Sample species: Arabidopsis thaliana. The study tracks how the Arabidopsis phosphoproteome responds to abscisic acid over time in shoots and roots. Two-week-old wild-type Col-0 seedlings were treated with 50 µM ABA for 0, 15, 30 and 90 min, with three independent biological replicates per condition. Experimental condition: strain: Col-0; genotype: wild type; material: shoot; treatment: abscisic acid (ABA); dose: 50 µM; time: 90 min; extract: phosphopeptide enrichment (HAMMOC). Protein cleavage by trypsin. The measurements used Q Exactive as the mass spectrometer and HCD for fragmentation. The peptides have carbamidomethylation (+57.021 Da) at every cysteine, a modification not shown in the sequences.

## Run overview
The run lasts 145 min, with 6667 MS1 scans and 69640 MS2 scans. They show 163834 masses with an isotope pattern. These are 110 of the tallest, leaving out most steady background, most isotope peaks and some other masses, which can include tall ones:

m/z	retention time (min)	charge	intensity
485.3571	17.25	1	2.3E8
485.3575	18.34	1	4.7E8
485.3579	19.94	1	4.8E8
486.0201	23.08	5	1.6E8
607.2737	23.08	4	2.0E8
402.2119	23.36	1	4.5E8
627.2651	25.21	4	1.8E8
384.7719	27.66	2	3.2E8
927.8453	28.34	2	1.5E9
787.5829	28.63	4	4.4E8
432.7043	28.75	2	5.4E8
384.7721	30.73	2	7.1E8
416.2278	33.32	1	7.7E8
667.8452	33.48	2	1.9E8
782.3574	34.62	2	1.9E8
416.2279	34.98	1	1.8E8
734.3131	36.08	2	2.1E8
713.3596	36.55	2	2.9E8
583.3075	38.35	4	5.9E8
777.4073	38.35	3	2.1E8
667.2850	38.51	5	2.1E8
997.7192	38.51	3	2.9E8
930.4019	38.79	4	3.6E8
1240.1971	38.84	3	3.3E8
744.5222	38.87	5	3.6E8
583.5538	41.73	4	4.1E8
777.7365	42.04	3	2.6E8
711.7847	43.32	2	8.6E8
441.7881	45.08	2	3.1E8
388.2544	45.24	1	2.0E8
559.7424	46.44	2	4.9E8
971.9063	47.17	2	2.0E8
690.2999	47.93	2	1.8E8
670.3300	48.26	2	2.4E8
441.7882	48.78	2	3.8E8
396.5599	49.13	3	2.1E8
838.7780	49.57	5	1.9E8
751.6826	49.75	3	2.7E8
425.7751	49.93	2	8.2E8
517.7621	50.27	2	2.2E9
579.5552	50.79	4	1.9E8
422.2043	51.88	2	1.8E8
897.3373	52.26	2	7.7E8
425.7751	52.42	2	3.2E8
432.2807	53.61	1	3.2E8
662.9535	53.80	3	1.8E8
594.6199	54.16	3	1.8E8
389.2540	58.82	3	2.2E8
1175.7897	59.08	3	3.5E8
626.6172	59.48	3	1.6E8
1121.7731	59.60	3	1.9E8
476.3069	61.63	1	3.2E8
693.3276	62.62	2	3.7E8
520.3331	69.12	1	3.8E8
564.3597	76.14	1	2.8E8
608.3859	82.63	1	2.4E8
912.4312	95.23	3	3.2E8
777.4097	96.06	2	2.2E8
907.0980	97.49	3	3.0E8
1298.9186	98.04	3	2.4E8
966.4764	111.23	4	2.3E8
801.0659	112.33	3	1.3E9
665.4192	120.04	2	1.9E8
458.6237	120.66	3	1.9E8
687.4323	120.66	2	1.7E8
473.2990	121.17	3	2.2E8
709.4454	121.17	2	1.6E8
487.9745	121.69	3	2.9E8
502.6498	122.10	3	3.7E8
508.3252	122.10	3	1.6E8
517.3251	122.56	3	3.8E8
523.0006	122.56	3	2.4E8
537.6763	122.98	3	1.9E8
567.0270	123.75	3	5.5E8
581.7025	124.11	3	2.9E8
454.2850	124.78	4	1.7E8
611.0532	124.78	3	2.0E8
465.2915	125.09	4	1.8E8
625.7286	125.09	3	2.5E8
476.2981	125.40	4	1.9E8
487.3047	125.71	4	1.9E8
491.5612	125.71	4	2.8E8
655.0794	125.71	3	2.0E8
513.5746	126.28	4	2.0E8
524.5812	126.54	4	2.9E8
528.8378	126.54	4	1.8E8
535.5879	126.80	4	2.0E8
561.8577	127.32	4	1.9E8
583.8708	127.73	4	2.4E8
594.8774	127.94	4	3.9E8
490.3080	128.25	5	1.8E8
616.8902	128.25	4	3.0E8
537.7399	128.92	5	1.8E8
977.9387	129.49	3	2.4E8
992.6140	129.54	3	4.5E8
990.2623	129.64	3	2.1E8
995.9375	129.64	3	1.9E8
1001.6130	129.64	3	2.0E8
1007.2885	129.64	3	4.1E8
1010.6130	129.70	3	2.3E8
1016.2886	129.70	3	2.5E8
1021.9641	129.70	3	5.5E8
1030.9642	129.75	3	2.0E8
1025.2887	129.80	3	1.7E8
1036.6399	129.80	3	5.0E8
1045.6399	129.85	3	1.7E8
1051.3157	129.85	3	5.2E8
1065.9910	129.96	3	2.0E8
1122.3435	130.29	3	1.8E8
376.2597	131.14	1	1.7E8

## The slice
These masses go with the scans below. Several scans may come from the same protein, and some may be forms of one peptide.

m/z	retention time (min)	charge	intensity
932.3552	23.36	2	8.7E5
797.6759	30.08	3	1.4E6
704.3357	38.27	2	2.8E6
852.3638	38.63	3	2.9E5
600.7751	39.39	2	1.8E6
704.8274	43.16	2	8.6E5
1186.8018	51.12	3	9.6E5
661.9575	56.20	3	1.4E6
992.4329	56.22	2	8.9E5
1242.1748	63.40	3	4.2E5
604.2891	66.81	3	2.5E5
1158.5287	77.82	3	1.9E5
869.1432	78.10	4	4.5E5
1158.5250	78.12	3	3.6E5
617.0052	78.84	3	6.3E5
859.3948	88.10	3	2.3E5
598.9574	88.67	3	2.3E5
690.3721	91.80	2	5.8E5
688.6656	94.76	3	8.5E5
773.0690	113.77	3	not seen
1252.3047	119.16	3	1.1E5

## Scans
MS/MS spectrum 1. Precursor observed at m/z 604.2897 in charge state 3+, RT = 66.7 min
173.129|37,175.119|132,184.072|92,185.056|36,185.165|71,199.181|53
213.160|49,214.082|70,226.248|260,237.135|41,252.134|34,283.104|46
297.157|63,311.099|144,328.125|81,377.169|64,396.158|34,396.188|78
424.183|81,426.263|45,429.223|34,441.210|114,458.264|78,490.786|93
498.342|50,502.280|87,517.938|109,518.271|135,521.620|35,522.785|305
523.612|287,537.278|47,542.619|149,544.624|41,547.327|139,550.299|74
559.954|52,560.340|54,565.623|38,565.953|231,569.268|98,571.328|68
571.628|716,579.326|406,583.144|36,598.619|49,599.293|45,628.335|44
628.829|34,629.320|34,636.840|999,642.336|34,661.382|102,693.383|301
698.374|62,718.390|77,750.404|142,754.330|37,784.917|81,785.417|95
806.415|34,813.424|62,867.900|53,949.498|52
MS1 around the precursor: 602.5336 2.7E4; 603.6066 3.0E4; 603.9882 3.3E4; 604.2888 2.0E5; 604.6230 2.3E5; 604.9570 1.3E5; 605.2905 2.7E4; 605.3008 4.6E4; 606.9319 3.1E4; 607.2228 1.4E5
Leading candidate: SGS[Phospho]NLDIENM[Oxidation]RPLIR, highly likely
Peak identities:
m/z 636.840: y10++
m/z 571.628: prec-H3PO4+++
m/z 579.326: y9++
m/z 522.785: y8++
m/z 693.383: y11++
m/z 750.404: y12++
m/z 547.327: y9-CH4SO++
m/z 175.119: y1
m/z 441.210: b5-H3PO4
m/z 661.382: y11-CH4SO++
m/z 785.417: y13-H3PO4++ 13C
m/z 490.786: y8-CH4SO++
m/z 328.125: b4-H3PO4
m/z 784.917: y13-H3PO4++
m/z 458.264: y7++
m/z 214.082: b3-H3PO4
m/z 813.424: y14-H3PO4++
m/z 498.342: y4
m/z 598.619: prec-NH3+++
m/z 426.263: y7-CH4SO++

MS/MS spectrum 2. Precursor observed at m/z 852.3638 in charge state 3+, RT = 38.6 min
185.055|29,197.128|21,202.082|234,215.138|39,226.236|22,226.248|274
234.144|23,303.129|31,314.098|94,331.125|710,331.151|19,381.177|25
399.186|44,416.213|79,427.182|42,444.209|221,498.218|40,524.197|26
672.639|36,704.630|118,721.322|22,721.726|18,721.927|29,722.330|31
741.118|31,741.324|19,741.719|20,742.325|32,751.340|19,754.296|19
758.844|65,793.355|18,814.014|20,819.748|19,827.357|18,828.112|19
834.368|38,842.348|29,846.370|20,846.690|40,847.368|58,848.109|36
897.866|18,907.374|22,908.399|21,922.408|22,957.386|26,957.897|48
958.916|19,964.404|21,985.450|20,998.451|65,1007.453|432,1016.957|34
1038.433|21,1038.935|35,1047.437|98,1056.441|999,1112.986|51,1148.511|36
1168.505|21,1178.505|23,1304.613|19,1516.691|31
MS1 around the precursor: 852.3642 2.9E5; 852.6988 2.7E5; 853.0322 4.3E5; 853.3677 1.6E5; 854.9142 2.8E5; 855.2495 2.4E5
Leading candidate: SNEIPTTES[Phospho]PDRPEAEGSSEQSK, almost certain
Peak identities:
m/z 1056.441: y19++
m/z 331.125: b3
m/z 1007.453: y19-H3PO4++
m/z 202.082: b2
m/z 444.209: b4
m/z 1047.437: y19-H2O++
m/z 314.098: b3-NH3
m/z 416.213: a4
m/z 758.844: y14++
m/z 1112.986: y20++
m/z 427.182: b4-NH3
m/z 846.690: prec-NH3+++
m/z 1148.511: y11
m/z 742.325: y20+++
m/z 303.129: a3
m/z 722.330: y7
m/z 1516.691: y14
m/z 842.348: y15++
m/z 185.055: b2-NH3
m/z 957.386: y17++
m/z 234.144: y2
m/z 922.408: y9
m/z 1168.505: y21-H2O++
m/z 908.399: y17-H3PO4++
m/z 846.370: prec-H2O+++
m/z 958.916: y18-H3PO4++
m/z 1304.613: y12
m/z 793.355: y15-H3PO4++
m/z 897.866: y16-H2O++

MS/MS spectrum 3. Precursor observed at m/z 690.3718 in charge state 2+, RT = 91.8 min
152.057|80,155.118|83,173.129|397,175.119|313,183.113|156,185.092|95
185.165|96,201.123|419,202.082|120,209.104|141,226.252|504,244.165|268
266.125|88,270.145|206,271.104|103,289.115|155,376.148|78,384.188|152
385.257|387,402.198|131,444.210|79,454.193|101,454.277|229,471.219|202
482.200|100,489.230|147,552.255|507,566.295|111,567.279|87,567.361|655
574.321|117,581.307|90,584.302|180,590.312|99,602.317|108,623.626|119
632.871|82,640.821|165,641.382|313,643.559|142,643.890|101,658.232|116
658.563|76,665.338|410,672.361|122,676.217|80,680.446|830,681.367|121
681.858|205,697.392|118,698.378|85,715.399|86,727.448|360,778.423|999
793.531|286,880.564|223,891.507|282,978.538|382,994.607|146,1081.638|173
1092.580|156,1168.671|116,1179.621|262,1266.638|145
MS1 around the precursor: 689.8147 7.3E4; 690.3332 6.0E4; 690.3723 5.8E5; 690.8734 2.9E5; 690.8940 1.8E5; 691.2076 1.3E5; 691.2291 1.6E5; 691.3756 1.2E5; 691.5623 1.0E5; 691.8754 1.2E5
Leading candidate: LSSNSILLS[Phospho]PIR, almost certain
Peak identities:
m/z 778.423: y6
m/z 680.446: y6-H3PO4
m/z 567.361: y5-H3PO4
m/z 552.255: y4
m/z 201.123: b2
m/z 665.338: y5
m/z 173.129: a2
m/z 385.257: y3
m/z 978.538: y8
m/z 641.382: prec-H3PO4++
m/z 175.119: y1
m/z 793.531: y7-H3PO4
m/z 891.507: y7
m/z 1179.621: y10
m/z 454.277: y4-H3PO4
m/z 880.564: y8-H3PO4
m/z 270.145: b3-H2O
m/z 681.858: prec-NH3++
m/z 471.219: b5-H2O
m/z 584.302: b6-H2O
m/z 1081.638: y10-H3PO4
m/z 183.113: b2-H2O
m/z 1092.580: y9
m/z 289.115: int. SSN
m/z 384.188: b4-H2O
m/z 489.230: b5
m/z 994.607: y9-H3PO4
m/z 1266.638: y11
m/z 402.198: b4
m/z 681.367: prec-H2O++
m/z 202.082: int. SN
m/z 697.392: b7-H2O
m/z 574.321: a6
m/z 1168.671: y11-H3PO4
m/z 602.317: b6
m/z 271.104: int. SSN-H2O
m/z 590.312: y10++
m/z 581.307: y10-H2O++
m/z 715.399: b7
m/z 698.378: b7-NH3
m/z 376.148: int. SSNS

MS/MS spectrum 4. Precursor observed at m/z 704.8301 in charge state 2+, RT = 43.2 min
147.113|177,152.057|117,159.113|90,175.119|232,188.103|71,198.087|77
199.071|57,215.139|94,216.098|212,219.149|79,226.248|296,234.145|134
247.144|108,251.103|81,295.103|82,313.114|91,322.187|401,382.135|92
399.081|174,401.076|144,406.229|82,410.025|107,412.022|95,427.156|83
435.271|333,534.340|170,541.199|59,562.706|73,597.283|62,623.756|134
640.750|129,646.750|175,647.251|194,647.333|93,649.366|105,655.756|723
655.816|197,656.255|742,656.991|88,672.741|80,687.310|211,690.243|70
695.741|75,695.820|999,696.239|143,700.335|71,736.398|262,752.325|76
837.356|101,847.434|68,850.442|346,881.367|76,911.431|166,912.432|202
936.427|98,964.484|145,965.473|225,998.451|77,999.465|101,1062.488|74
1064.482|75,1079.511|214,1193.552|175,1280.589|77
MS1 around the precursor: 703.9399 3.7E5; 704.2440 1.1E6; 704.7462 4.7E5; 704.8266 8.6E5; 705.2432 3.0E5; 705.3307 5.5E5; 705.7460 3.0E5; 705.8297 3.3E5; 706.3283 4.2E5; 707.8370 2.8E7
Leading candidate: QSNNN[Deamidated]NSDVIFR, more likely than not; QSNN[Deamidated]NNSDVIFR, less likely
Positional isomers that this scan does not fully resolve.
Peak identities (top candidate):
m/z 695.820: prec-H2O++
m/z 322.187: y2
m/z 850.442: y7
m/z 435.271: y3
m/z 736.398: y6
m/z 175.119: y1
m/z 965.473: y8
m/z 1079.511: y9
m/z 216.098: b2
m/z 1193.552: y10
m/z 534.340: y4
m/z 649.366: y5
m/z 313.114: b3-NH3
m/z 427.156: b4-NH3
m/z 1280.589: y11
m/z 198.087: b2-H2O
m/z 1062.488: y9-NH3
m/z 188.103: a2
m/z 597.283: y10++
m/z 541.199: b5-H2O
m/z 199.071: b2-NH3

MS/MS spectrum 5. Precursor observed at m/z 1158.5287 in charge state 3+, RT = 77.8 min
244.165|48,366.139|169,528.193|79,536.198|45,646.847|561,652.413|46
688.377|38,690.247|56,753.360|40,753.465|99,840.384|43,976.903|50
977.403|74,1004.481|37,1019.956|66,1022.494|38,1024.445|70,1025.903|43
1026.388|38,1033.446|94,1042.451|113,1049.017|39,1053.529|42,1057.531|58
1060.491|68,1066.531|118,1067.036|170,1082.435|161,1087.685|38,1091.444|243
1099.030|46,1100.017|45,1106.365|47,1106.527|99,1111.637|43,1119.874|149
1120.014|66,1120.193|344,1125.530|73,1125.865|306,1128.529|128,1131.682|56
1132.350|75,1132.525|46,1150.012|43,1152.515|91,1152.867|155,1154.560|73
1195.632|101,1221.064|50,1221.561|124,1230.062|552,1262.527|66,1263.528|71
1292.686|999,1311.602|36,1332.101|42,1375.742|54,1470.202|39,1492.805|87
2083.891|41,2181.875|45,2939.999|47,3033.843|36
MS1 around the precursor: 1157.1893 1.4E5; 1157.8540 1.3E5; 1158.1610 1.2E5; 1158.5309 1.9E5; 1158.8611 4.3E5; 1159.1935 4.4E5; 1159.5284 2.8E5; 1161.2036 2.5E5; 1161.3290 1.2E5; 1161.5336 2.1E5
Leading candidate: YDQEAGSSSHSLPSGSSS[Phospho]HSLPPTEDTPLLGPR, less likely; YDQEAGSSSHSLPS[Phospho]GSSSHSLPPTEDTPLLGPR, less likely; YDQEAGSSSHSLPSGSS[Phospho]SHSLPPTEDTPLLGPR, less likely; YDQEAGSSSHSLPSGS[Phospho]SSHSLPPTEDTPLLGPR, less likely
Positional isomers that this scan does not fully resolve.
Peak identities (top candidate):
m/z 1292.686: y12
m/z 646.847: y12++
m/z 1125.865: prec-H3PO4+++
m/z 1091.444: b21++
m/z 1082.435: b21-H2O++
m/z 1042.451: b21-H3PO4++
m/z 1195.632: y11
m/z 1106.527: y21++
m/z 753.465: y7
m/z 1152.515: prec-H2O+++
m/z 1492.805: y14
m/z 1154.560: y22-NH3++
m/z 1263.528: b12 13C
m/z 1262.527: b12
m/z 1057.531: y21-H3PO4++
m/z 652.413: y6
m/z 2181.875: b21
m/z 536.198: b4
m/z 1025.903: b20-H2O++
m/z 2083.891: b21-H3PO4
m/z 1026.388: b20-NH3++

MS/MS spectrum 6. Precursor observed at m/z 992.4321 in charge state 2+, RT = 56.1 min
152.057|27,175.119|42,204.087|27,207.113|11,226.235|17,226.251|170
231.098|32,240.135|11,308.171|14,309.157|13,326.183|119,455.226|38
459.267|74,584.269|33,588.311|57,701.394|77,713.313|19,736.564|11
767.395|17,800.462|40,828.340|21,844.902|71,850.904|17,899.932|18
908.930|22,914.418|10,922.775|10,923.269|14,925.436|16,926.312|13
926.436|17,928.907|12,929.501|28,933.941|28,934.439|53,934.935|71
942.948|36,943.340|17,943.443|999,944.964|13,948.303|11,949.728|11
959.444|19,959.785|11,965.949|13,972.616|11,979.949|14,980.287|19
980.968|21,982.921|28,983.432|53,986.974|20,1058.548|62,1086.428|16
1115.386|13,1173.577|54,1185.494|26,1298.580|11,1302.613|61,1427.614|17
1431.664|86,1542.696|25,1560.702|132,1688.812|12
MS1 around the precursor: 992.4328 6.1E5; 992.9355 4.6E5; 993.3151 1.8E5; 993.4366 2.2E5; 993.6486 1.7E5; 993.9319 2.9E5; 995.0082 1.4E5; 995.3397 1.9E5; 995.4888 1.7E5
Leading candidate: S[Phospho]QKEEEDEEVLEGNIR, almost certain
Peak identities:
m/z 943.443: prec-H3PO4++
m/z 1560.702: y13
m/z 326.183: b3-H3PO4
m/z 1431.664: y12
m/z 701.394: y6
m/z 459.267: y4
m/z 844.902: y14++
m/z 1058.548: y9
m/z 1302.613: y11
m/z 588.311: y5
m/z 1173.577: y10
m/z 983.432: prec-H2O++
m/z 175.119: y1
m/z 800.462: y7
m/z 455.226: b4-H3PO4
m/z 584.269: b5-H3PO4
m/z 929.501: y8
m/z 1185.494: b10-H3PO4
m/z 1542.696: y13-H2O
m/z 908.930: y15++
m/z 828.340: b7-H3PO4
m/z 713.313: b6-H3PO4
m/z 899.932: y15-H2O++
m/z 1427.614: b12-H3PO4
m/z 1086.428: b9-H3PO4
m/z 926.312: b7
m/z 1688.812: y14
m/z 1298.580: b11-H3PO4

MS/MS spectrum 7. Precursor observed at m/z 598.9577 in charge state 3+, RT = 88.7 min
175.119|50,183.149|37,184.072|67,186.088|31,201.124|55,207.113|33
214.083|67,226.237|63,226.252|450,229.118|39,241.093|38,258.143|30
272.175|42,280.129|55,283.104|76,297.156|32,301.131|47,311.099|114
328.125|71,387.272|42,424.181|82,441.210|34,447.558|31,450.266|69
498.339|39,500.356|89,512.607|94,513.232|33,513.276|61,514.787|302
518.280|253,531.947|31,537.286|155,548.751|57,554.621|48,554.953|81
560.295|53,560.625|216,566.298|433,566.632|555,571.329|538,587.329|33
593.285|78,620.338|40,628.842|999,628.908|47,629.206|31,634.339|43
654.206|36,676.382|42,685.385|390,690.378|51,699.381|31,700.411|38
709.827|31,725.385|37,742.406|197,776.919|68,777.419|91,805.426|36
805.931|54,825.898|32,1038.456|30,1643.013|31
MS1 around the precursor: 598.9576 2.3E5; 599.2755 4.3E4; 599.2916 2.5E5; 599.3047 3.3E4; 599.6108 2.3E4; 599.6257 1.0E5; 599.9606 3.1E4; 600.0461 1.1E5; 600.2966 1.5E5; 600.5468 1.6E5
Compared with scan 1, the neutral mass is about 16.00 Da lighter. Shared peaks include scan 1's y1 and y4. Moved by the same mass, divided by the ion's charge: scan 1's y7++ to 450.266, y8++ to 514.787, y9++ to 571.329, y10++ to 628.842, y11++ to 685.385.
Leading candidate: SGS[Phospho]NLDIENMRPLIR, almost certain
Peak identities:
m/z 628.842: y10++
m/z 566.632: prec-H3PO4+++ 13C
m/z 571.329: y9++
m/z 566.298: prec-H3PO4+++
m/z 685.385: y11++
m/z 514.787: y8++
m/z 742.406: y12++
m/z 777.419: y13-H3PO4++ 13C
m/z 593.285: prec-NH3+++
m/z 328.125: b4-H3PO4
m/z 450.266: y7++
m/z 776.919: y13-H3PO4++
m/z 214.083: b3-H3PO4
m/z 201.124: int. LD-CO
m/z 805.931: y14-H3PO4++ 13C
m/z 175.119: y1
m/z 676.382: y11-H2O++
m/z 498.339: y4
m/z 229.118: int. LD
m/z 805.426: y14-H3PO4++
m/z 441.210: b5-H3PO4
m/z 825.898: y13++

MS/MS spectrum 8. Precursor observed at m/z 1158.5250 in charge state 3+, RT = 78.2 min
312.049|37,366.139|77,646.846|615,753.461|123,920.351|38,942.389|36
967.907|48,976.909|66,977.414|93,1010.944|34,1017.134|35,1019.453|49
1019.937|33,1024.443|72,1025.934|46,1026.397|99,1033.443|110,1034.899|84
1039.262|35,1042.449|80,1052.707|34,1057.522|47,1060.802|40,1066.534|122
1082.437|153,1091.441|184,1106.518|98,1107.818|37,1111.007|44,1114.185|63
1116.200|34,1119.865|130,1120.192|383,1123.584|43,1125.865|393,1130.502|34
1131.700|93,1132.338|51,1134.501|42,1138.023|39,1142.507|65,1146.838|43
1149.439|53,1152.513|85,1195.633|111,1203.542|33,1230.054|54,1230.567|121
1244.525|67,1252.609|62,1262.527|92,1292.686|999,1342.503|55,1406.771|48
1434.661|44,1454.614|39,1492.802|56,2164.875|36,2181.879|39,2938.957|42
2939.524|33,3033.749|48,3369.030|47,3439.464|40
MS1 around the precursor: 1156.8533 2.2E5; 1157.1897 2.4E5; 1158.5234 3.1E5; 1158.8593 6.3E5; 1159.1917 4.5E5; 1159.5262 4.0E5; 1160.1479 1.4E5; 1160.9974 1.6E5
Leading candidate: YDQEAGSSSHSLPSGSSS[Phospho]HSLPPTEDTPLLGPR, less likely; YDQEAGSSSHSLPSGSS[Phospho]SHSLPPTEDTPLLGPR, less likely; YDQEAGSSSHSLPS[Phospho]GSSSHSLPPTEDTPLLGPR, less likely; YDQEAGSSSHSLPSGS[Phospho]SSHSLPPTEDTPLLGPR, less likely
Positional isomers that this scan does not fully resolve.
Peak identities (top candidate):
m/z 1292.686: y12
m/z 646.846: y12++
m/z 1125.865: prec-H3PO4+++
m/z 1091.441: b21++
m/z 1082.437: b21-H2O++
m/z 753.461: y7
m/z 1195.633: y11
m/z 1106.518: y21++
m/z 1262.527: b12
m/z 1152.513: prec-H2O+++
m/z 1034.899: b20++
m/z 1042.449: b21-H3PO4++
m/z 1244.525: b12-H2O
m/z 1492.802: y14
m/z 1149.439: b11
m/z 1057.522: y21-H3PO4++
m/z 2181.879: b21
m/z 942.389: b19-H3PO4++

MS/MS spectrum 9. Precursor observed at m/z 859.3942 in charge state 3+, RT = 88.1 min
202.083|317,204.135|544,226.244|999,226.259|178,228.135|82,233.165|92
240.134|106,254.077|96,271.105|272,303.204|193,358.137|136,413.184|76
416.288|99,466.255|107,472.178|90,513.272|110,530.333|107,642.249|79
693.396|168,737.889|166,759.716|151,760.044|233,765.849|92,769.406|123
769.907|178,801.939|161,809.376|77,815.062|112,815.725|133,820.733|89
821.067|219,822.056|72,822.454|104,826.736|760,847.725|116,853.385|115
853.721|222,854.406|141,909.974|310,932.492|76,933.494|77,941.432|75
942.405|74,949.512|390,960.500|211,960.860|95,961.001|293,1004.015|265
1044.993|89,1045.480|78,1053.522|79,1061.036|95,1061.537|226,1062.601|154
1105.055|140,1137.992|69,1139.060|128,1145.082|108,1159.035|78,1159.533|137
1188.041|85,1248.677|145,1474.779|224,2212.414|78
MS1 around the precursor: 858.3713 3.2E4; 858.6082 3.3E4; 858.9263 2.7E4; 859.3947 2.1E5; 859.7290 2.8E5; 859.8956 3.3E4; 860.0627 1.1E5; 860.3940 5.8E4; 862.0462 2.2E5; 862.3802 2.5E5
Leading candidate: SNS[Phospho]SNSTSEKPEWLQQYNLVGK, more likely than not; SNSS[Phospho]NSTSEKPEWLQQYNLVGK, less likely
Positional isomers that this scan does not fully resolve.
Peak identities (top candidate):
m/z 826.736: prec-H3PO4+++
m/z 204.135: y2
m/z 949.512: y8
m/z 202.083: b2
m/z 909.974: y15++
m/z 961.001: y16++ 13C
m/z 271.105: b3-H3PO4
m/z 1004.015: y17++
m/z 1061.537: y18++ 13C
m/z 1474.779: y12
m/z 853.721: prec-NH3+++
m/z 960.500: y16++
m/z 303.204: y3
m/z 693.396: y6
m/z 737.889: y12++
m/z 801.939: y13++
m/z 1062.601: y9
m/z 1248.677: y10
m/z 358.137: b4-H3PO4
m/z 1139.060: y20-H3PO4++
m/z 853.385: prec-H2O+++
m/z 530.333: y5
m/z 416.288: y4
m/z 1061.036: y18++
m/z 472.178: b5-H3PO4
m/z 1188.041: y20++
m/z 228.135: int. NL
m/z 933.494: y8-NH3 13C
m/z 932.492: y8-NH3
m/z 413.184: int. PEW
m/z 942.405: b16++

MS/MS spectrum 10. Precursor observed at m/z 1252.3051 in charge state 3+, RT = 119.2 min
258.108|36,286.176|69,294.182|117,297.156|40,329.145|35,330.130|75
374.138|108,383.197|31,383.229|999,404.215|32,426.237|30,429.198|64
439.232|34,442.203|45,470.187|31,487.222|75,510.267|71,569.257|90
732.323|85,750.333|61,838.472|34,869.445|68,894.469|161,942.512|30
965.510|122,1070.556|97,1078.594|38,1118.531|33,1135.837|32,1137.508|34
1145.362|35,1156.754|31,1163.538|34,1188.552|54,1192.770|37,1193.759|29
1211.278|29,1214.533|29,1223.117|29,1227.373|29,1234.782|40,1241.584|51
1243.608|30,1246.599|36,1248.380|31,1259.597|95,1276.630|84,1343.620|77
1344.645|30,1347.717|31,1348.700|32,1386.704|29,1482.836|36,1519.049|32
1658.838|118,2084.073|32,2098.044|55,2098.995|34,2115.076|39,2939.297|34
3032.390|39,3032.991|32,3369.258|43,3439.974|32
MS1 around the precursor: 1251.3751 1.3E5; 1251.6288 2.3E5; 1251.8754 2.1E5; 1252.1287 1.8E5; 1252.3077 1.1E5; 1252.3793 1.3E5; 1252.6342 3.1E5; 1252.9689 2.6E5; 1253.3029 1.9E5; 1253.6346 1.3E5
Leading candidate: DDVVYSAPAQAAAPVTLVQEAPLTTVDYPEM[Oxidation]IPPVA, highly likely
Peak identities:
m/z 383.229: y4
m/z 1658.838: y15
m/z 294.182: int. PPV
m/z 374.138: int. PEM[Oxidation]
m/z 1259.597: b13
m/z 732.323: b7-H2O
m/z 330.130: b3
m/z 487.222: int. PEM[Oxidation]I
m/z 510.267: int. PAQAAA
m/z 286.176: y3
m/z 869.445: y8
m/z 429.198: b4
m/z 750.333: b7
m/z 1188.552: b12
m/z 1241.584: b13-H2O
m/z 297.156: int. PAQ
m/z 1246.599: y11
m/z 258.108: int. QE
m/z 329.145: int. QEA
m/z 439.232: int. PAQAA

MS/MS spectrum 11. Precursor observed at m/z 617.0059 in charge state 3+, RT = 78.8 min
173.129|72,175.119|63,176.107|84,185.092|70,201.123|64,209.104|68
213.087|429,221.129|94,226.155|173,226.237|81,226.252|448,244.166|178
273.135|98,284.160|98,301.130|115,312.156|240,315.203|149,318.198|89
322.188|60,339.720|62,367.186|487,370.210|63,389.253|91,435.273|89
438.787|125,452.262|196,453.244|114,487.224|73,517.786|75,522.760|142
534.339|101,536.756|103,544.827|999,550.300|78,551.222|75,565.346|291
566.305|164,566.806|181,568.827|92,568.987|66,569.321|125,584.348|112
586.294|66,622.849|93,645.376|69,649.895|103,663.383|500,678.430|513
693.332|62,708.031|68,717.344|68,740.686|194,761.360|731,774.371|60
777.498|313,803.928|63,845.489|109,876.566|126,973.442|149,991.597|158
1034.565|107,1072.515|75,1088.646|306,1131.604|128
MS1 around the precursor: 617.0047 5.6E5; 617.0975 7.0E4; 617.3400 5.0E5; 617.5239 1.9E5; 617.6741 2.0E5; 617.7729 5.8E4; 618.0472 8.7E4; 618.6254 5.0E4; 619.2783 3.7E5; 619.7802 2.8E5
Leading candidate: SGPKT[Phospho]PLPDVVIIHAPK, highly likely; S[Phospho]GPKTPLPDVVIIHAPK, less likely
Positional isomers that this scan does not fully resolve.
Peak identities (top candidate):
m/z 544.827: y10++
m/z 761.360: b7
m/z 678.430: y6
m/z 663.383: b7-H3PO4
m/z 213.087: int. PD
m/z 777.498: y7
m/z 1088.646: y10
m/z 565.346: y5
m/z 312.156: int. PDV
m/z 452.262: y4
m/z 244.166: y2
m/z 226.155: y2-H2O
m/z 991.597: y9
m/z 973.442: b9
m/z 315.203: y3
m/z 876.566: y8
m/z 438.787: y8++
m/z 569.321: y15+++ 13C
m/z 453.244: b5-H3PO4
m/z 584.348: prec-H3PO4+++
m/z 649.895: y12++
m/z 536.756: b10++
m/z 389.253: y7++
m/z 435.273: int. IIHA
m/z 550.300: b6-H3PO4
m/z 551.222: b5
m/z 1072.515: b10
m/z 487.224: b9++
m/z 185.092: int. PD-CO
m/z 209.104: int. HA
m/z 568.987: y15+++
m/z 586.294: b11++
m/z 370.210: b4
m/z 339.720: y6++
m/z 322.188: int. IHA

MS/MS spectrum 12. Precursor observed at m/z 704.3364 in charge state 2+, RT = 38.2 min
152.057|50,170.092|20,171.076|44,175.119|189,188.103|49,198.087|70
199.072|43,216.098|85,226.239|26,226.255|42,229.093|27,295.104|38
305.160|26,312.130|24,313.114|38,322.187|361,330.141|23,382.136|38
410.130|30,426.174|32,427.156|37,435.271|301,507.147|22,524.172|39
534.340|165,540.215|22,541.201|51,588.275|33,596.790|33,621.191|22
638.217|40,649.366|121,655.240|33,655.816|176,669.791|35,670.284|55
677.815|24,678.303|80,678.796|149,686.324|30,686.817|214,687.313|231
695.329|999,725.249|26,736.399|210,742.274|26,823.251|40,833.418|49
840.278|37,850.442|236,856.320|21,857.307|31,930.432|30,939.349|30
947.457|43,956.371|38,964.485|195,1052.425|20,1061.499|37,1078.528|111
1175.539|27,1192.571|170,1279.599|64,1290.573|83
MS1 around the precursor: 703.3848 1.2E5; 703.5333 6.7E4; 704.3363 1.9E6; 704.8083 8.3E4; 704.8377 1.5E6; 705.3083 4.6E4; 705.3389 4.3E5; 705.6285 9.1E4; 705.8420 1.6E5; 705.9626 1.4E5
Leading candidate: QSNNNNSDVIFR, almost certain
Peak identities:
m/z 695.329: prec-H2O++
m/z 322.187: y2
m/z 435.271: y3
m/z 850.442: y7
m/z 736.399: y6
m/z 964.485: y8
m/z 175.119: y1
m/z 1192.571: y10
m/z 534.340: y4
m/z 649.366: y5
m/z 1078.528: y9
m/z 216.098: b2
m/z 198.087: b2-H2O
m/z 1279.599: y11
m/z 541.201: b5-NH3
m/z 188.103: a2
m/z 833.418: y7-NH3
m/z 199.072: b2-NH3
m/z 947.457: y8-NH3
m/z 956.371: b9-NH3
m/z 313.114: b3-NH3
m/z 427.156: b4-NH3
m/z 1061.499: y9-NH3
m/z 655.240: b6-NH3
m/z 596.790: y10++
m/z 588.275: y10-NH3++
m/z 426.174: b4-H2O
m/z 857.307: b8-NH3
m/z 229.093: int. NN
m/z 1175.539: y10-NH3
m/z 305.160: y2-NH3
m/z 742.274: b7-NH3
m/z 312.130: b3-H2O
m/z 330.141: b3
m/z 540.215: b5-H2O
m/z 856.320: b8-H2O

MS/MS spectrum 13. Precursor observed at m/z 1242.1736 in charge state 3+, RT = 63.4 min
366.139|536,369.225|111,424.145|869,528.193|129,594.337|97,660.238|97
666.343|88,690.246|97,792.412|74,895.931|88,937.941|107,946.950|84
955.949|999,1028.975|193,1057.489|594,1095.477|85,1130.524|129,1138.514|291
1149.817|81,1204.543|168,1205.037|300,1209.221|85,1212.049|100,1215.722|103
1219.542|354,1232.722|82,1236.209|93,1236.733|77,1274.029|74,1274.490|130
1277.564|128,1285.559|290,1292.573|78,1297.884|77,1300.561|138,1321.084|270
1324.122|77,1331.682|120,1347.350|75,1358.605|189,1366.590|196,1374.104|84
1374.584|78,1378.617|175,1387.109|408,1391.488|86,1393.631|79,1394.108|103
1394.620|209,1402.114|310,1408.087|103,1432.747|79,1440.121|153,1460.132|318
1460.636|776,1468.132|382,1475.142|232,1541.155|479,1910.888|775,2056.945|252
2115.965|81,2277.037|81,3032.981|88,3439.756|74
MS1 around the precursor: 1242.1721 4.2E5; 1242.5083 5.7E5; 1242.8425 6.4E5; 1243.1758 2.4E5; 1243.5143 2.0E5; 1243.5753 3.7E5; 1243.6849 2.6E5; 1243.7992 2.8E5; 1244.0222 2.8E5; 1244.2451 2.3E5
Leading candidate: unassigned

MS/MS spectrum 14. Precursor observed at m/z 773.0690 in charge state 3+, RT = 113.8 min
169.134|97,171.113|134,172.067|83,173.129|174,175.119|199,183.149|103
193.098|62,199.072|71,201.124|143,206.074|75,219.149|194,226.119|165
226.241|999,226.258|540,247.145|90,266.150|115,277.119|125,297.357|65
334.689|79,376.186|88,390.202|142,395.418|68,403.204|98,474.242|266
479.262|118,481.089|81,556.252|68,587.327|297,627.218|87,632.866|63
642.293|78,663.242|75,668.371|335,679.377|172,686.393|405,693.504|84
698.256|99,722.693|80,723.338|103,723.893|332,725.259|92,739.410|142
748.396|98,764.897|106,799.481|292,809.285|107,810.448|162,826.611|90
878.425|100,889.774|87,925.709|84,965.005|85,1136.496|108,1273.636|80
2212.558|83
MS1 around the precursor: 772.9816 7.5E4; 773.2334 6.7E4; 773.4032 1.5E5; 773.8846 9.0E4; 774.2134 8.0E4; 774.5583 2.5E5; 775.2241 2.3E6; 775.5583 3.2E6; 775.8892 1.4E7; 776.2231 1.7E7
Leading candidate: FELPENFGDSPVSVIVLANNR, highly likely
Peak identities:
m/z 686.393: y6
m/z 587.327: y5
m/z 799.481: y7
m/z 474.242: y4
m/z 175.119: y1
m/z 390.202: b3
m/z 277.119: b2
m/z 1136.496: b10
m/z 403.204: y3

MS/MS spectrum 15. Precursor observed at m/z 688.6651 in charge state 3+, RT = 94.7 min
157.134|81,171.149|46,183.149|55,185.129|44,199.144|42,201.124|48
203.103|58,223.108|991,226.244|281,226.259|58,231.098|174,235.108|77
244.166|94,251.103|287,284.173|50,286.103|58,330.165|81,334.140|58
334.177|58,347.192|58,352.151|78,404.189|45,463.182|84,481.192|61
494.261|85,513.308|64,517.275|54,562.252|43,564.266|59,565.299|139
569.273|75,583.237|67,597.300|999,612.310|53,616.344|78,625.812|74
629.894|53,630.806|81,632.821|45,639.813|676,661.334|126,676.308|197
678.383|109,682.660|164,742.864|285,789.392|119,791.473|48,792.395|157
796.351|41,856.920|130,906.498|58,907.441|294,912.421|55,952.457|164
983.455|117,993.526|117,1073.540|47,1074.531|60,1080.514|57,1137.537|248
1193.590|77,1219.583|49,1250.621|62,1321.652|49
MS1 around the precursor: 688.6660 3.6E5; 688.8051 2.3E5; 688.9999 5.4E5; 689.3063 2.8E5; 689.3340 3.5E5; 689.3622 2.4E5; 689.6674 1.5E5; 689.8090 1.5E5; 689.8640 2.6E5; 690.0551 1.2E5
Leading candidate: SYTEVYALGQYISM[Oxidation]SAHK, almost certain
Peak identities:
m/z 223.108: a2
m/z 907.441: y16++
m/z 251.103: b2
m/z 742.864: y13++
m/z 1137.537: y10
m/z 676.308: y6
m/z 231.098: int. TE
m/z 682.660: prec-H2O+++
m/z 952.457: y8
m/z 792.395: y14++
m/z 856.920: y15++
m/z 661.334: y12++
m/z 789.392: y7
m/z 463.182: b4-H2O
m/z 330.165: int. TEV
m/z 157.134: int. AL-CO
m/z 352.151: b3
m/z 235.108: int. YA
m/z 569.273: y10++
m/z 625.812: y11++
m/z 1250.621: y11
m/z 481.192: b4
m/z 203.103: int. TE-CO
m/z 334.177: int. VYA
m/z 334.140: b3-H2O
m/z 1080.514: y9
m/z 612.310: y6-CH4SO
m/z 284.173: y2
m/z 1321.652: y12
m/z 201.124: int. IS
m/z 1073.540: y10-CH4SO
m/z 185.129: int. AL
m/z 562.252: b5-H2O
m/z 796.351: b7-H2O

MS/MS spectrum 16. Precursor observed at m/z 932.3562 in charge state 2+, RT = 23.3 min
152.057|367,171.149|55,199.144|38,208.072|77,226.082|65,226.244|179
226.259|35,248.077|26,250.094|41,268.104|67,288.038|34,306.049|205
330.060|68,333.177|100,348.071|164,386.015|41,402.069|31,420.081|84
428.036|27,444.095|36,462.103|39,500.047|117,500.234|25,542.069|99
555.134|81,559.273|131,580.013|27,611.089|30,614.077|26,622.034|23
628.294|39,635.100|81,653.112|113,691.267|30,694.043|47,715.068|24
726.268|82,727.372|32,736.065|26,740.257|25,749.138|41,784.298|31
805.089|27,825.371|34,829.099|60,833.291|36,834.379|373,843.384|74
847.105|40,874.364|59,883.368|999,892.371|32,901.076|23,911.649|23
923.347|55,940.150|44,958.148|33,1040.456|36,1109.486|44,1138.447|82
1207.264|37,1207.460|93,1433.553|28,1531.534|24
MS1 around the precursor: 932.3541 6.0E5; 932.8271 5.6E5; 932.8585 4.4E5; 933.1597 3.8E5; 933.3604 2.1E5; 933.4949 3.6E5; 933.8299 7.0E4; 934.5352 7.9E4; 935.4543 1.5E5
Leading candidate: VVADDARS[Phospho]EDS[Phospho]PEGEK, highly likely
Peak identities:
m/z 883.368: prec-H3PO4++
m/z 559.273: y5
m/z 333.177: y3
m/z 1207.460: b11-H3PO4
m/z 1138.447: b10
m/z 726.268: y6
m/z 923.347: prec-H2O++
m/z 171.149: a2
m/z 628.294: y6-H3PO4
m/z 199.144: b2
m/z 833.291: y14++
m/z 1040.456: b10-H3PO4
m/z 727.372: b7
m/z 784.298: y14-H3PO4++
m/z 691.267: y12-H3PO4++
m/z 1433.553: b13-H3PO4
m/z 740.257: y12++
m/z 500.234: b5
m/z 1531.534: b13

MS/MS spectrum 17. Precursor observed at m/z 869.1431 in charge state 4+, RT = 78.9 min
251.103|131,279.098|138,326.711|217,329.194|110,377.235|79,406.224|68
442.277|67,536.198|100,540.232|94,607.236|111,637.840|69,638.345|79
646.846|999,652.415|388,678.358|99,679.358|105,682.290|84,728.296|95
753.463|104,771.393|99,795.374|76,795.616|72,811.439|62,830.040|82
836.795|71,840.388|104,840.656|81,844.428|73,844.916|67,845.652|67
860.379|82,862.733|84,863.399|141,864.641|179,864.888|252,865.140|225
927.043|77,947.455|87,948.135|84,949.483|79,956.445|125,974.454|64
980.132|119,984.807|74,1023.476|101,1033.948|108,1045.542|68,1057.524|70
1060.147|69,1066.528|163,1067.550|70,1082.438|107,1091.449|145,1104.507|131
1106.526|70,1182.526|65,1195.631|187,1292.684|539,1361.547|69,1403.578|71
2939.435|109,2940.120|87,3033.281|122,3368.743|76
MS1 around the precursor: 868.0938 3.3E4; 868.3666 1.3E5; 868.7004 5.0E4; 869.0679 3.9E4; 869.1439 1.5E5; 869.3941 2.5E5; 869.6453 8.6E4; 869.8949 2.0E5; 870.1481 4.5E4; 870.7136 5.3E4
Leading candidate: YDQEAGSSSHSLPSGSS[Phospho]SHSLPPTEDTPLLGPR, less likely; YDQEAGSSSHSLPSGSSS[Phospho]HSLPPTEDTPLLGPR, less likely; YDQEAGSSSHS[Phospho]LPSGSSSHSLPPTEDTPLLGPR, less likely; YDQEAGSSSHSLPSGS[Phospho]SSHSLPPTEDTPLLGPR, less likely
Positional isomers that this scan does not fully resolve.
Peak identities (top candidate):
m/z 646.846: y12++
m/z 1292.684: y12
m/z 652.415: y6
m/z 864.888: prec-NH3++++
m/z 865.140: prec-NH3++++ 13C
m/z 326.711: y6++
m/z 1195.631: y11
m/z 864.641: prec-H2O++++
m/z 1091.449: b21++
m/z 279.098: b2
m/z 251.103: a2
m/z 956.445: y28+++
m/z 980.132: y29+++
m/z 607.236: b5
m/z 329.194: y3
m/z 1082.438: b21-H2O++
m/z 753.463: y7
m/z 536.198: b4
m/z 540.232: int. PPTED
m/z 638.345: y12-H2O++ 13C
m/z 377.235: y7++
m/z 1106.526: y21++
m/z 1057.524: y21-H3PO4++
m/z 637.840: y12-H2O++
m/z 442.277: y4

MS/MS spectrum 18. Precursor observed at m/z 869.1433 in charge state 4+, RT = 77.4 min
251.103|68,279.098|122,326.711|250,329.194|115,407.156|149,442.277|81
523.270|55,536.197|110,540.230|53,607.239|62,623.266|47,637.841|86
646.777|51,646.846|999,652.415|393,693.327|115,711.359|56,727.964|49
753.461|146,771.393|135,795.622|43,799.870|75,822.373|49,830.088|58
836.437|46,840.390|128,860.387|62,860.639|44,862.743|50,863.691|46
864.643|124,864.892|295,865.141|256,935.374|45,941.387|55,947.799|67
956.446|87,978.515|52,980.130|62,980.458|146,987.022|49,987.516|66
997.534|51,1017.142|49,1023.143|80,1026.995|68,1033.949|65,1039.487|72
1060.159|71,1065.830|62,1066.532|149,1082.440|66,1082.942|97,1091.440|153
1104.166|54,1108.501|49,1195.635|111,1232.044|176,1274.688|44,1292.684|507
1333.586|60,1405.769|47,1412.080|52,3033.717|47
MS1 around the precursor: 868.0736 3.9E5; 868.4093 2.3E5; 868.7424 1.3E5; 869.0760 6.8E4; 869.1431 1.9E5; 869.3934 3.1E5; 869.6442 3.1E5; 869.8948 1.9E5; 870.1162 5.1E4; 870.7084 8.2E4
Leading candidate: YDQEAGSSSHS[Phospho]LPSGSSSHSLPPTEDTPLLGPR, less likely; YDQEAGSS[Phospho]SHSLPSGSSSHSLPPTEDTPLLGPR, less likely; YDQEAGSSS[Phospho]HSLPSGSSSHSLPPTEDTPLLGPR, less likely; YDQEAGS[Phospho]SSHSLPSGSSSHSLPPTEDTPLLGPR, less likely
Positional isomers that this scan does not fully resolve.
Peak identities (top candidate):
m/z 646.846: y12++
m/z 1292.684: y12
m/z 652.415: y6
m/z 864.892: prec-NH3++++
m/z 865.141: prec-NH3++++ 13C
m/z 326.711: y6++
m/z 1091.440: b21++
m/z 1066.532: y21++
m/z 407.156: b3
m/z 753.461: y7
m/z 980.458: y29+++ 13C
m/z 864.643: prec-H2O++++
m/z 279.098: b2
m/z 329.194: y3
m/z 1195.635: y11
m/z 536.197: b4
m/z 1082.942: b21-H2O++ 13C
m/z 956.446: y28+++
m/z 637.841: y12-H2O++
m/z 442.277: y4
m/z 1023.143: y30+++
m/z 251.103: a2
m/z 1082.440: b21-H2O++
m/z 980.130: y29+++
m/z 1065.830: y31+++
m/z 607.239: b5
m/z 711.359: y21+++
m/z 941.387: b27+++
m/z 1104.166: y32+++
m/z 540.230: int. PPTED
m/z 997.534: y9
m/z 727.964: b21+++
m/z 1405.769: y13
m/z 1274.688: y12-H2O

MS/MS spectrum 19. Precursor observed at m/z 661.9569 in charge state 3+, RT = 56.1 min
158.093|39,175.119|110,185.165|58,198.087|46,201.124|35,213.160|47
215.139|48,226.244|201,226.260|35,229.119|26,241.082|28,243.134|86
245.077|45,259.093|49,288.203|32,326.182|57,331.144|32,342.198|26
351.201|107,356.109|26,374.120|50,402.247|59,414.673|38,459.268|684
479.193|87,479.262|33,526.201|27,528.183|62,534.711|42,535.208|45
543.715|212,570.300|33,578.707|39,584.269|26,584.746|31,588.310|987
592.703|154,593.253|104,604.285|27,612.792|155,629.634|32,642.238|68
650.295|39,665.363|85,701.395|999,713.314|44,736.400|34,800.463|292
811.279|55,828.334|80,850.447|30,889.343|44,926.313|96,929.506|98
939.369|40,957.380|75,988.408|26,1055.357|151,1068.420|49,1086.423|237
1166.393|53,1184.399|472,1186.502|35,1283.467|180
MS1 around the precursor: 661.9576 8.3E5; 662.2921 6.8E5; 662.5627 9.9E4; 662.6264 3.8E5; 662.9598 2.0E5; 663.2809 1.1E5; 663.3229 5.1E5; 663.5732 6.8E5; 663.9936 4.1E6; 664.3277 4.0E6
Same neutral mass as scan 6, at another charge and at about the same time. Recurring here: that scan's b7, y1, y4, y5, y6, y7 and y8.
Leading candidate: S[Phospho]QKEEEDEEVLEGNIR, almost certain
Peak identities:
m/z 701.395: y6
m/z 588.310: y5
m/z 459.268: y4
m/z 1184.399: b9
m/z 800.463: y7
m/z 1086.423: b9-H3PO4
m/z 543.715: b9-H3PO4++
m/z 1283.467: b10
m/z 592.703: b9++
m/z 1055.357: b8
m/z 175.119: y1
m/z 351.201: y6++
m/z 593.253: b10-H3PO4++
m/z 929.506: y8
m/z 926.313: b7
m/z 479.193: b8-H3PO4++
m/z 243.134: int. LE
m/z 828.334: b7-H3PO4
m/z 957.380: b8-H3PO4
m/z 642.238: b10++
m/z 528.183: b8++
m/z 402.247: y3
m/z 185.165: int. VL-CO
m/z 326.182: b3-H3PO4
m/z 1166.393: b9-H2O
m/z 374.120: int. EED
m/z 259.093: int. EE
m/z 215.139: int. LE-CO
m/z 213.160: int. VL
m/z 198.087: b2-H3PO4
m/z 245.077: int. ED
m/z 713.314: b6-H3PO4
m/z 158.093: y1-NH3
m/z 414.673: b7-H3PO4++
m/z 201.124: int. EV-CO
m/z 570.300: y5-H2O
m/z 288.203: y2
m/z 241.082: int. EE-H2O
m/z 584.269: b5-H3PO4
m/z 356.109: int. EED-H2O
m/z 229.119: int. EV
m/z 342.198: y6-H2O++

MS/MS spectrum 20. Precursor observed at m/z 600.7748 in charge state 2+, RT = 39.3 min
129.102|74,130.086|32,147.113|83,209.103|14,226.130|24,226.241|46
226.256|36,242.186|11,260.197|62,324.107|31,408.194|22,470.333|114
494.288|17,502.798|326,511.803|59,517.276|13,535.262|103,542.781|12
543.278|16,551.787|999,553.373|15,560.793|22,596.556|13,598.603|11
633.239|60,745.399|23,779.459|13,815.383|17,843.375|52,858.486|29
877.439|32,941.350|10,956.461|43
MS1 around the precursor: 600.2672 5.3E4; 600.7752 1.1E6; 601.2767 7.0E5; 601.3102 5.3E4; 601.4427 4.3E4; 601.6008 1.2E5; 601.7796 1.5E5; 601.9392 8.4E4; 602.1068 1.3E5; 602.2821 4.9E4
Leading candidate: S[Phospho]RPET[Phospho]PLLK, almost certain
Peak identities:
m/z 551.787: prec-H3PO4++
m/z 470.333: y4
m/z 147.113: y1
m/z 129.102: y1-H2O
m/z 260.197: y2
m/z 633.239: b5-H3PO4
m/z 843.375: b7-H3PO4
m/z 956.461: b8-H3PO4
m/z 130.086: y1-NH3
m/z 877.439: y7
m/z 324.107: b2
m/z 226.130: b2-H3PO4
m/z 553.373: y5-H3PO4
m/z 779.459: y7-H3PO4
m/z 517.276: y8++
m/z 242.186: y2-H2O
m/z 941.350: b7

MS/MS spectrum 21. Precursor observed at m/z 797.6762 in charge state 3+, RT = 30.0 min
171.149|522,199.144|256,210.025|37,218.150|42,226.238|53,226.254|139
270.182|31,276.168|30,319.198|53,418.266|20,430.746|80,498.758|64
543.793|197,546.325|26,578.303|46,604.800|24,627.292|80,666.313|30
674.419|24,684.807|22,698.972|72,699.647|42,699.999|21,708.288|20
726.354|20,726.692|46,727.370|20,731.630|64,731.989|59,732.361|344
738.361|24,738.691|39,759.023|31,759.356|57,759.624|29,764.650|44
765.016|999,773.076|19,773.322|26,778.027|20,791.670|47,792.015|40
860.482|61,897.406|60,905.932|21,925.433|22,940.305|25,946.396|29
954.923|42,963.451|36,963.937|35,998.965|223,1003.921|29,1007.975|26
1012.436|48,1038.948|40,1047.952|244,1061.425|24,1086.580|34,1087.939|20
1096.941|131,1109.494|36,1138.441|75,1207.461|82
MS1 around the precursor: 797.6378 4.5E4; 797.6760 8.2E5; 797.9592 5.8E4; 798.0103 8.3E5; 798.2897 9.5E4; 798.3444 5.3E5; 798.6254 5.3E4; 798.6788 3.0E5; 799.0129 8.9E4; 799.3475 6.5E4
Compared with scan 16, the neutral mass is about 527.31 Da heavier. The peaks in common include scan 16's b2, b7 and b10. Shifted by that mass, divided by the ion's charge: that scan's y3 to 860.482 (y8 here), y5 to 1086.580 (y10 here), y14++ to 1096.941 (y19++ here).
Leading candidate: VVADDARS[Phospho]EDS[Phospho]PEGEKQVTAK, almost certain
Peak identities:
m/z 765.016: prec-H3PO4+++
m/z 171.149: a2
m/z 199.144: b2
m/z 1047.952: y19-H3PO4++
m/z 543.793: y10++
m/z 1096.941: y19++
m/z 1207.461: b11-H3PO4
m/z 627.292: y11++
m/z 430.746: y8++
m/z 1138.441: b10
m/z 731.630: y19+++
m/z 860.482: y8
m/z 897.406: y16-H3PO4++
m/z 319.198: y3
m/z 1012.436: y18-H3PO4++
m/z 791.670: prec-H2O+++
m/z 578.303: y11-H3PO4++
m/z 764.650: y20+++
m/z 954.923: y17-H3PO4++
m/z 218.150: y2
m/z 1086.580: y10
m/z 270.182: b3
m/z 946.396: y16++
m/z 546.325: y5
m/z 674.419: y6
m/z 1061.425: y18++
m/z 684.807: y12++
m/z 925.433: b9-H3PO4
m/z 1087.939: y19-H2O++
m/z 418.266: y4
m/z 727.370: b7

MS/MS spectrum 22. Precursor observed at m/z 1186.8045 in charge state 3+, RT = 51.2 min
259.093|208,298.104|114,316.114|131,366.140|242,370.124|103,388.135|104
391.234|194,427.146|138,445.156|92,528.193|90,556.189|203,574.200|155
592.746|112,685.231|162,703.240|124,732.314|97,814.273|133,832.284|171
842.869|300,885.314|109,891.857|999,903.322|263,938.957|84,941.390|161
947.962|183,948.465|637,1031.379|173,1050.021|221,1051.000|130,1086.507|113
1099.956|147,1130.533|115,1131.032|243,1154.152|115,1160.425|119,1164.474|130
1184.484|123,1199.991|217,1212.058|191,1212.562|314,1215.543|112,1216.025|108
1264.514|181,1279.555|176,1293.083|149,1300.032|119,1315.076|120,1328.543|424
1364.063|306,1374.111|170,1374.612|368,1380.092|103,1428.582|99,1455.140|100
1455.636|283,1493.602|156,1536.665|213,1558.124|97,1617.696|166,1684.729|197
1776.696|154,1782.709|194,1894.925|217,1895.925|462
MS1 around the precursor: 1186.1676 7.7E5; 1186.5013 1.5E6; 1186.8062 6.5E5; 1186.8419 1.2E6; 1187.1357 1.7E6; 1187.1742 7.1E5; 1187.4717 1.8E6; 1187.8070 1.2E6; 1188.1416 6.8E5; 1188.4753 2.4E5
Leading candidate: EGEEEEEAGAEAETTDVPENEEPEKS[Phospho]EETER, more likely than not; EGEEEEEAGAEAETTDVPENEEPEKSEET[Phospho]ER, less likely
Positional isomers that this scan does not fully resolve.
Peak identities (top candidate):
m/z 891.857: y14++
m/z 1328.543: y23++
m/z 1364.063: y24++
m/z 842.869: y14-H3PO4++
m/z 903.322: b8
m/z 1199.991: y20++
m/z 259.093: int. EE
m/z 556.189: b5-H2O
m/z 1684.729: y14-H3PO4
m/z 1782.709: y14
m/z 1264.514: y21++
m/z 1279.555: y23-H3PO4++
m/z 1031.379: b10
m/z 832.284: b7
m/z 685.231: b6-H2O
m/z 941.390: y15++
m/z 574.200: b5
m/z 1776.696: b17
m/z 1099.956: y18++
m/z 427.146: b4-H2O
m/z 814.273: b7-H2O
m/z 316.114: b3
m/z 1164.474: y19++
m/z 703.240: b6
m/z 1184.484: y9
m/z 1315.076: y24-H3PO4++
m/z 1160.425: b11
m/z 1300.032: y22++
m/z 1154.152: prec-H3PO4+++
m/z 298.104: b3-H2O
m/z 1086.507: y9-H3PO4
m/z 1215.543: y10-H3PO4
m/z 592.746: y9++
m/z 885.314: b8-H2O
m/z 388.135: int. EEE
m/z 370.124: int. EEE-H2O
m/z 1428.582: y25++
m/z 732.314: y6-H3PO4
m/z 445.156: b4

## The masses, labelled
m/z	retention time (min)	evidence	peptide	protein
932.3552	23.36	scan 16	VVADDARS[Phospho]EDS[Phospho]PEGEK	Uncharacterized protein F8M21_160 (Q9LXF5)
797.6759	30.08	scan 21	VVADDARS[Phospho]EDS[Phospho]PEGEKQVTAK	Uncharacterized protein F8M21_160 (Q9LXF5)
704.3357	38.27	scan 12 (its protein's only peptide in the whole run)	QSNNNNSDVIFR	4CL1 (rests on one peptide)
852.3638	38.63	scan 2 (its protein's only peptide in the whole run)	SNEIPTTES[Phospho]PDRPEAEGSSEQSK	PUP21 (rests on one peptide)
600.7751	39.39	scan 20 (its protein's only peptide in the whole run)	S[Phospho]RPET[Phospho]PLLK	hypothetical protein (A0A7G2DZS1) (rests on one peptide)
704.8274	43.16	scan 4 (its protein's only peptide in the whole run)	QSNNN[Deamidated]NSDVIFR (site uncertain)	4CL1 (rests on one peptide)
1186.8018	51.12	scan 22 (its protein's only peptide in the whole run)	EGEEEEEAGAEAETTDVPENEEPEKS[Phospho]EETER (site uncertain)	Homeodomain-like superfamily protein (F4JVA4) (rests on one peptide)
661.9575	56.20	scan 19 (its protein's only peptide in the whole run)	S[Phospho]QKEEEDEEVLEGNIR	BIM1 (rests on one peptide)
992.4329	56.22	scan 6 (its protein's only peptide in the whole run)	S[Phospho]QKEEEDEEVLEGNIR	BIM1 (rests on one peptide)
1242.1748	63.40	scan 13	unknown	-
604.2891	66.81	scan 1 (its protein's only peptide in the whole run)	SGS[Phospho]NLDIENM[Oxidation]RPLIR	SAC5 (rests on one peptide)
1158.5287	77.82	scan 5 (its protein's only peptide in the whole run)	YDQEAGSSSHSLPSGSSS[Phospho]HSLPPTEDTPLLGPR (only a guess)	AVT3A, if the peptide is right (rests on one peptide)
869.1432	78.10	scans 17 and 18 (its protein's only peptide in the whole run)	YDQEAGSSSHS[Phospho]LPSGSSSHSLPPTEDTPLLGPR (site uncertain)	AVT3A (rests on one peptide)
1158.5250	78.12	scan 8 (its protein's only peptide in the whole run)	YDQEAGSSSHSLPSGSSS[Phospho]HSLPPTEDTPLLGPR (only a guess)	AVT3A, if the peptide is right (rests on one peptide)
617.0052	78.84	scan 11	SGPKT[Phospho]PLPDVVIIHAPK (site uncertain)	RPS3A
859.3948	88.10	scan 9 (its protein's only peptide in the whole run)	SNS[Phospho]SNSTSEKPEWLQQYNLVGK (site uncertain)	CDKE-1 (rests on one peptide)
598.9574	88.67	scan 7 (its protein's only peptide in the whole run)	SGS[Phospho]NLDIENMRPLIR	SAC5 (rests on one peptide)
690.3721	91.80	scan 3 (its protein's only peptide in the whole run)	LSSNSILLS[Phospho]PIR	hypothetical protein (A0A7G2EEQ7) (rests on one peptide)
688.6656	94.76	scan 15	SYTEVYALGQYISM[Oxidation]SAHK	rpl22
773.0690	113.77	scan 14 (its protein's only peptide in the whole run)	FELPENFGDSPVSVIVLANNR	LRX3 (rests on one peptide)
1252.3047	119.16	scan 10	DDVVYSAPAQAAAPVTLVQEAPLTTVDYPEM[Oxidation]IPPVA	RPS3A

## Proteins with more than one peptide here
- Scans 10 and 11: 2 peptides of Small ribosomal subunit protein uS3z (RPS3A, Q9SIP7). These scans cover residues 198-250 of its 250 residues.
- Scans 16 and 21: 2 peptides of Uncharacterized protein F8M21_160 (F8M21_160, Q9LXF5). These scans cover residues 130-150 of its 568 residues.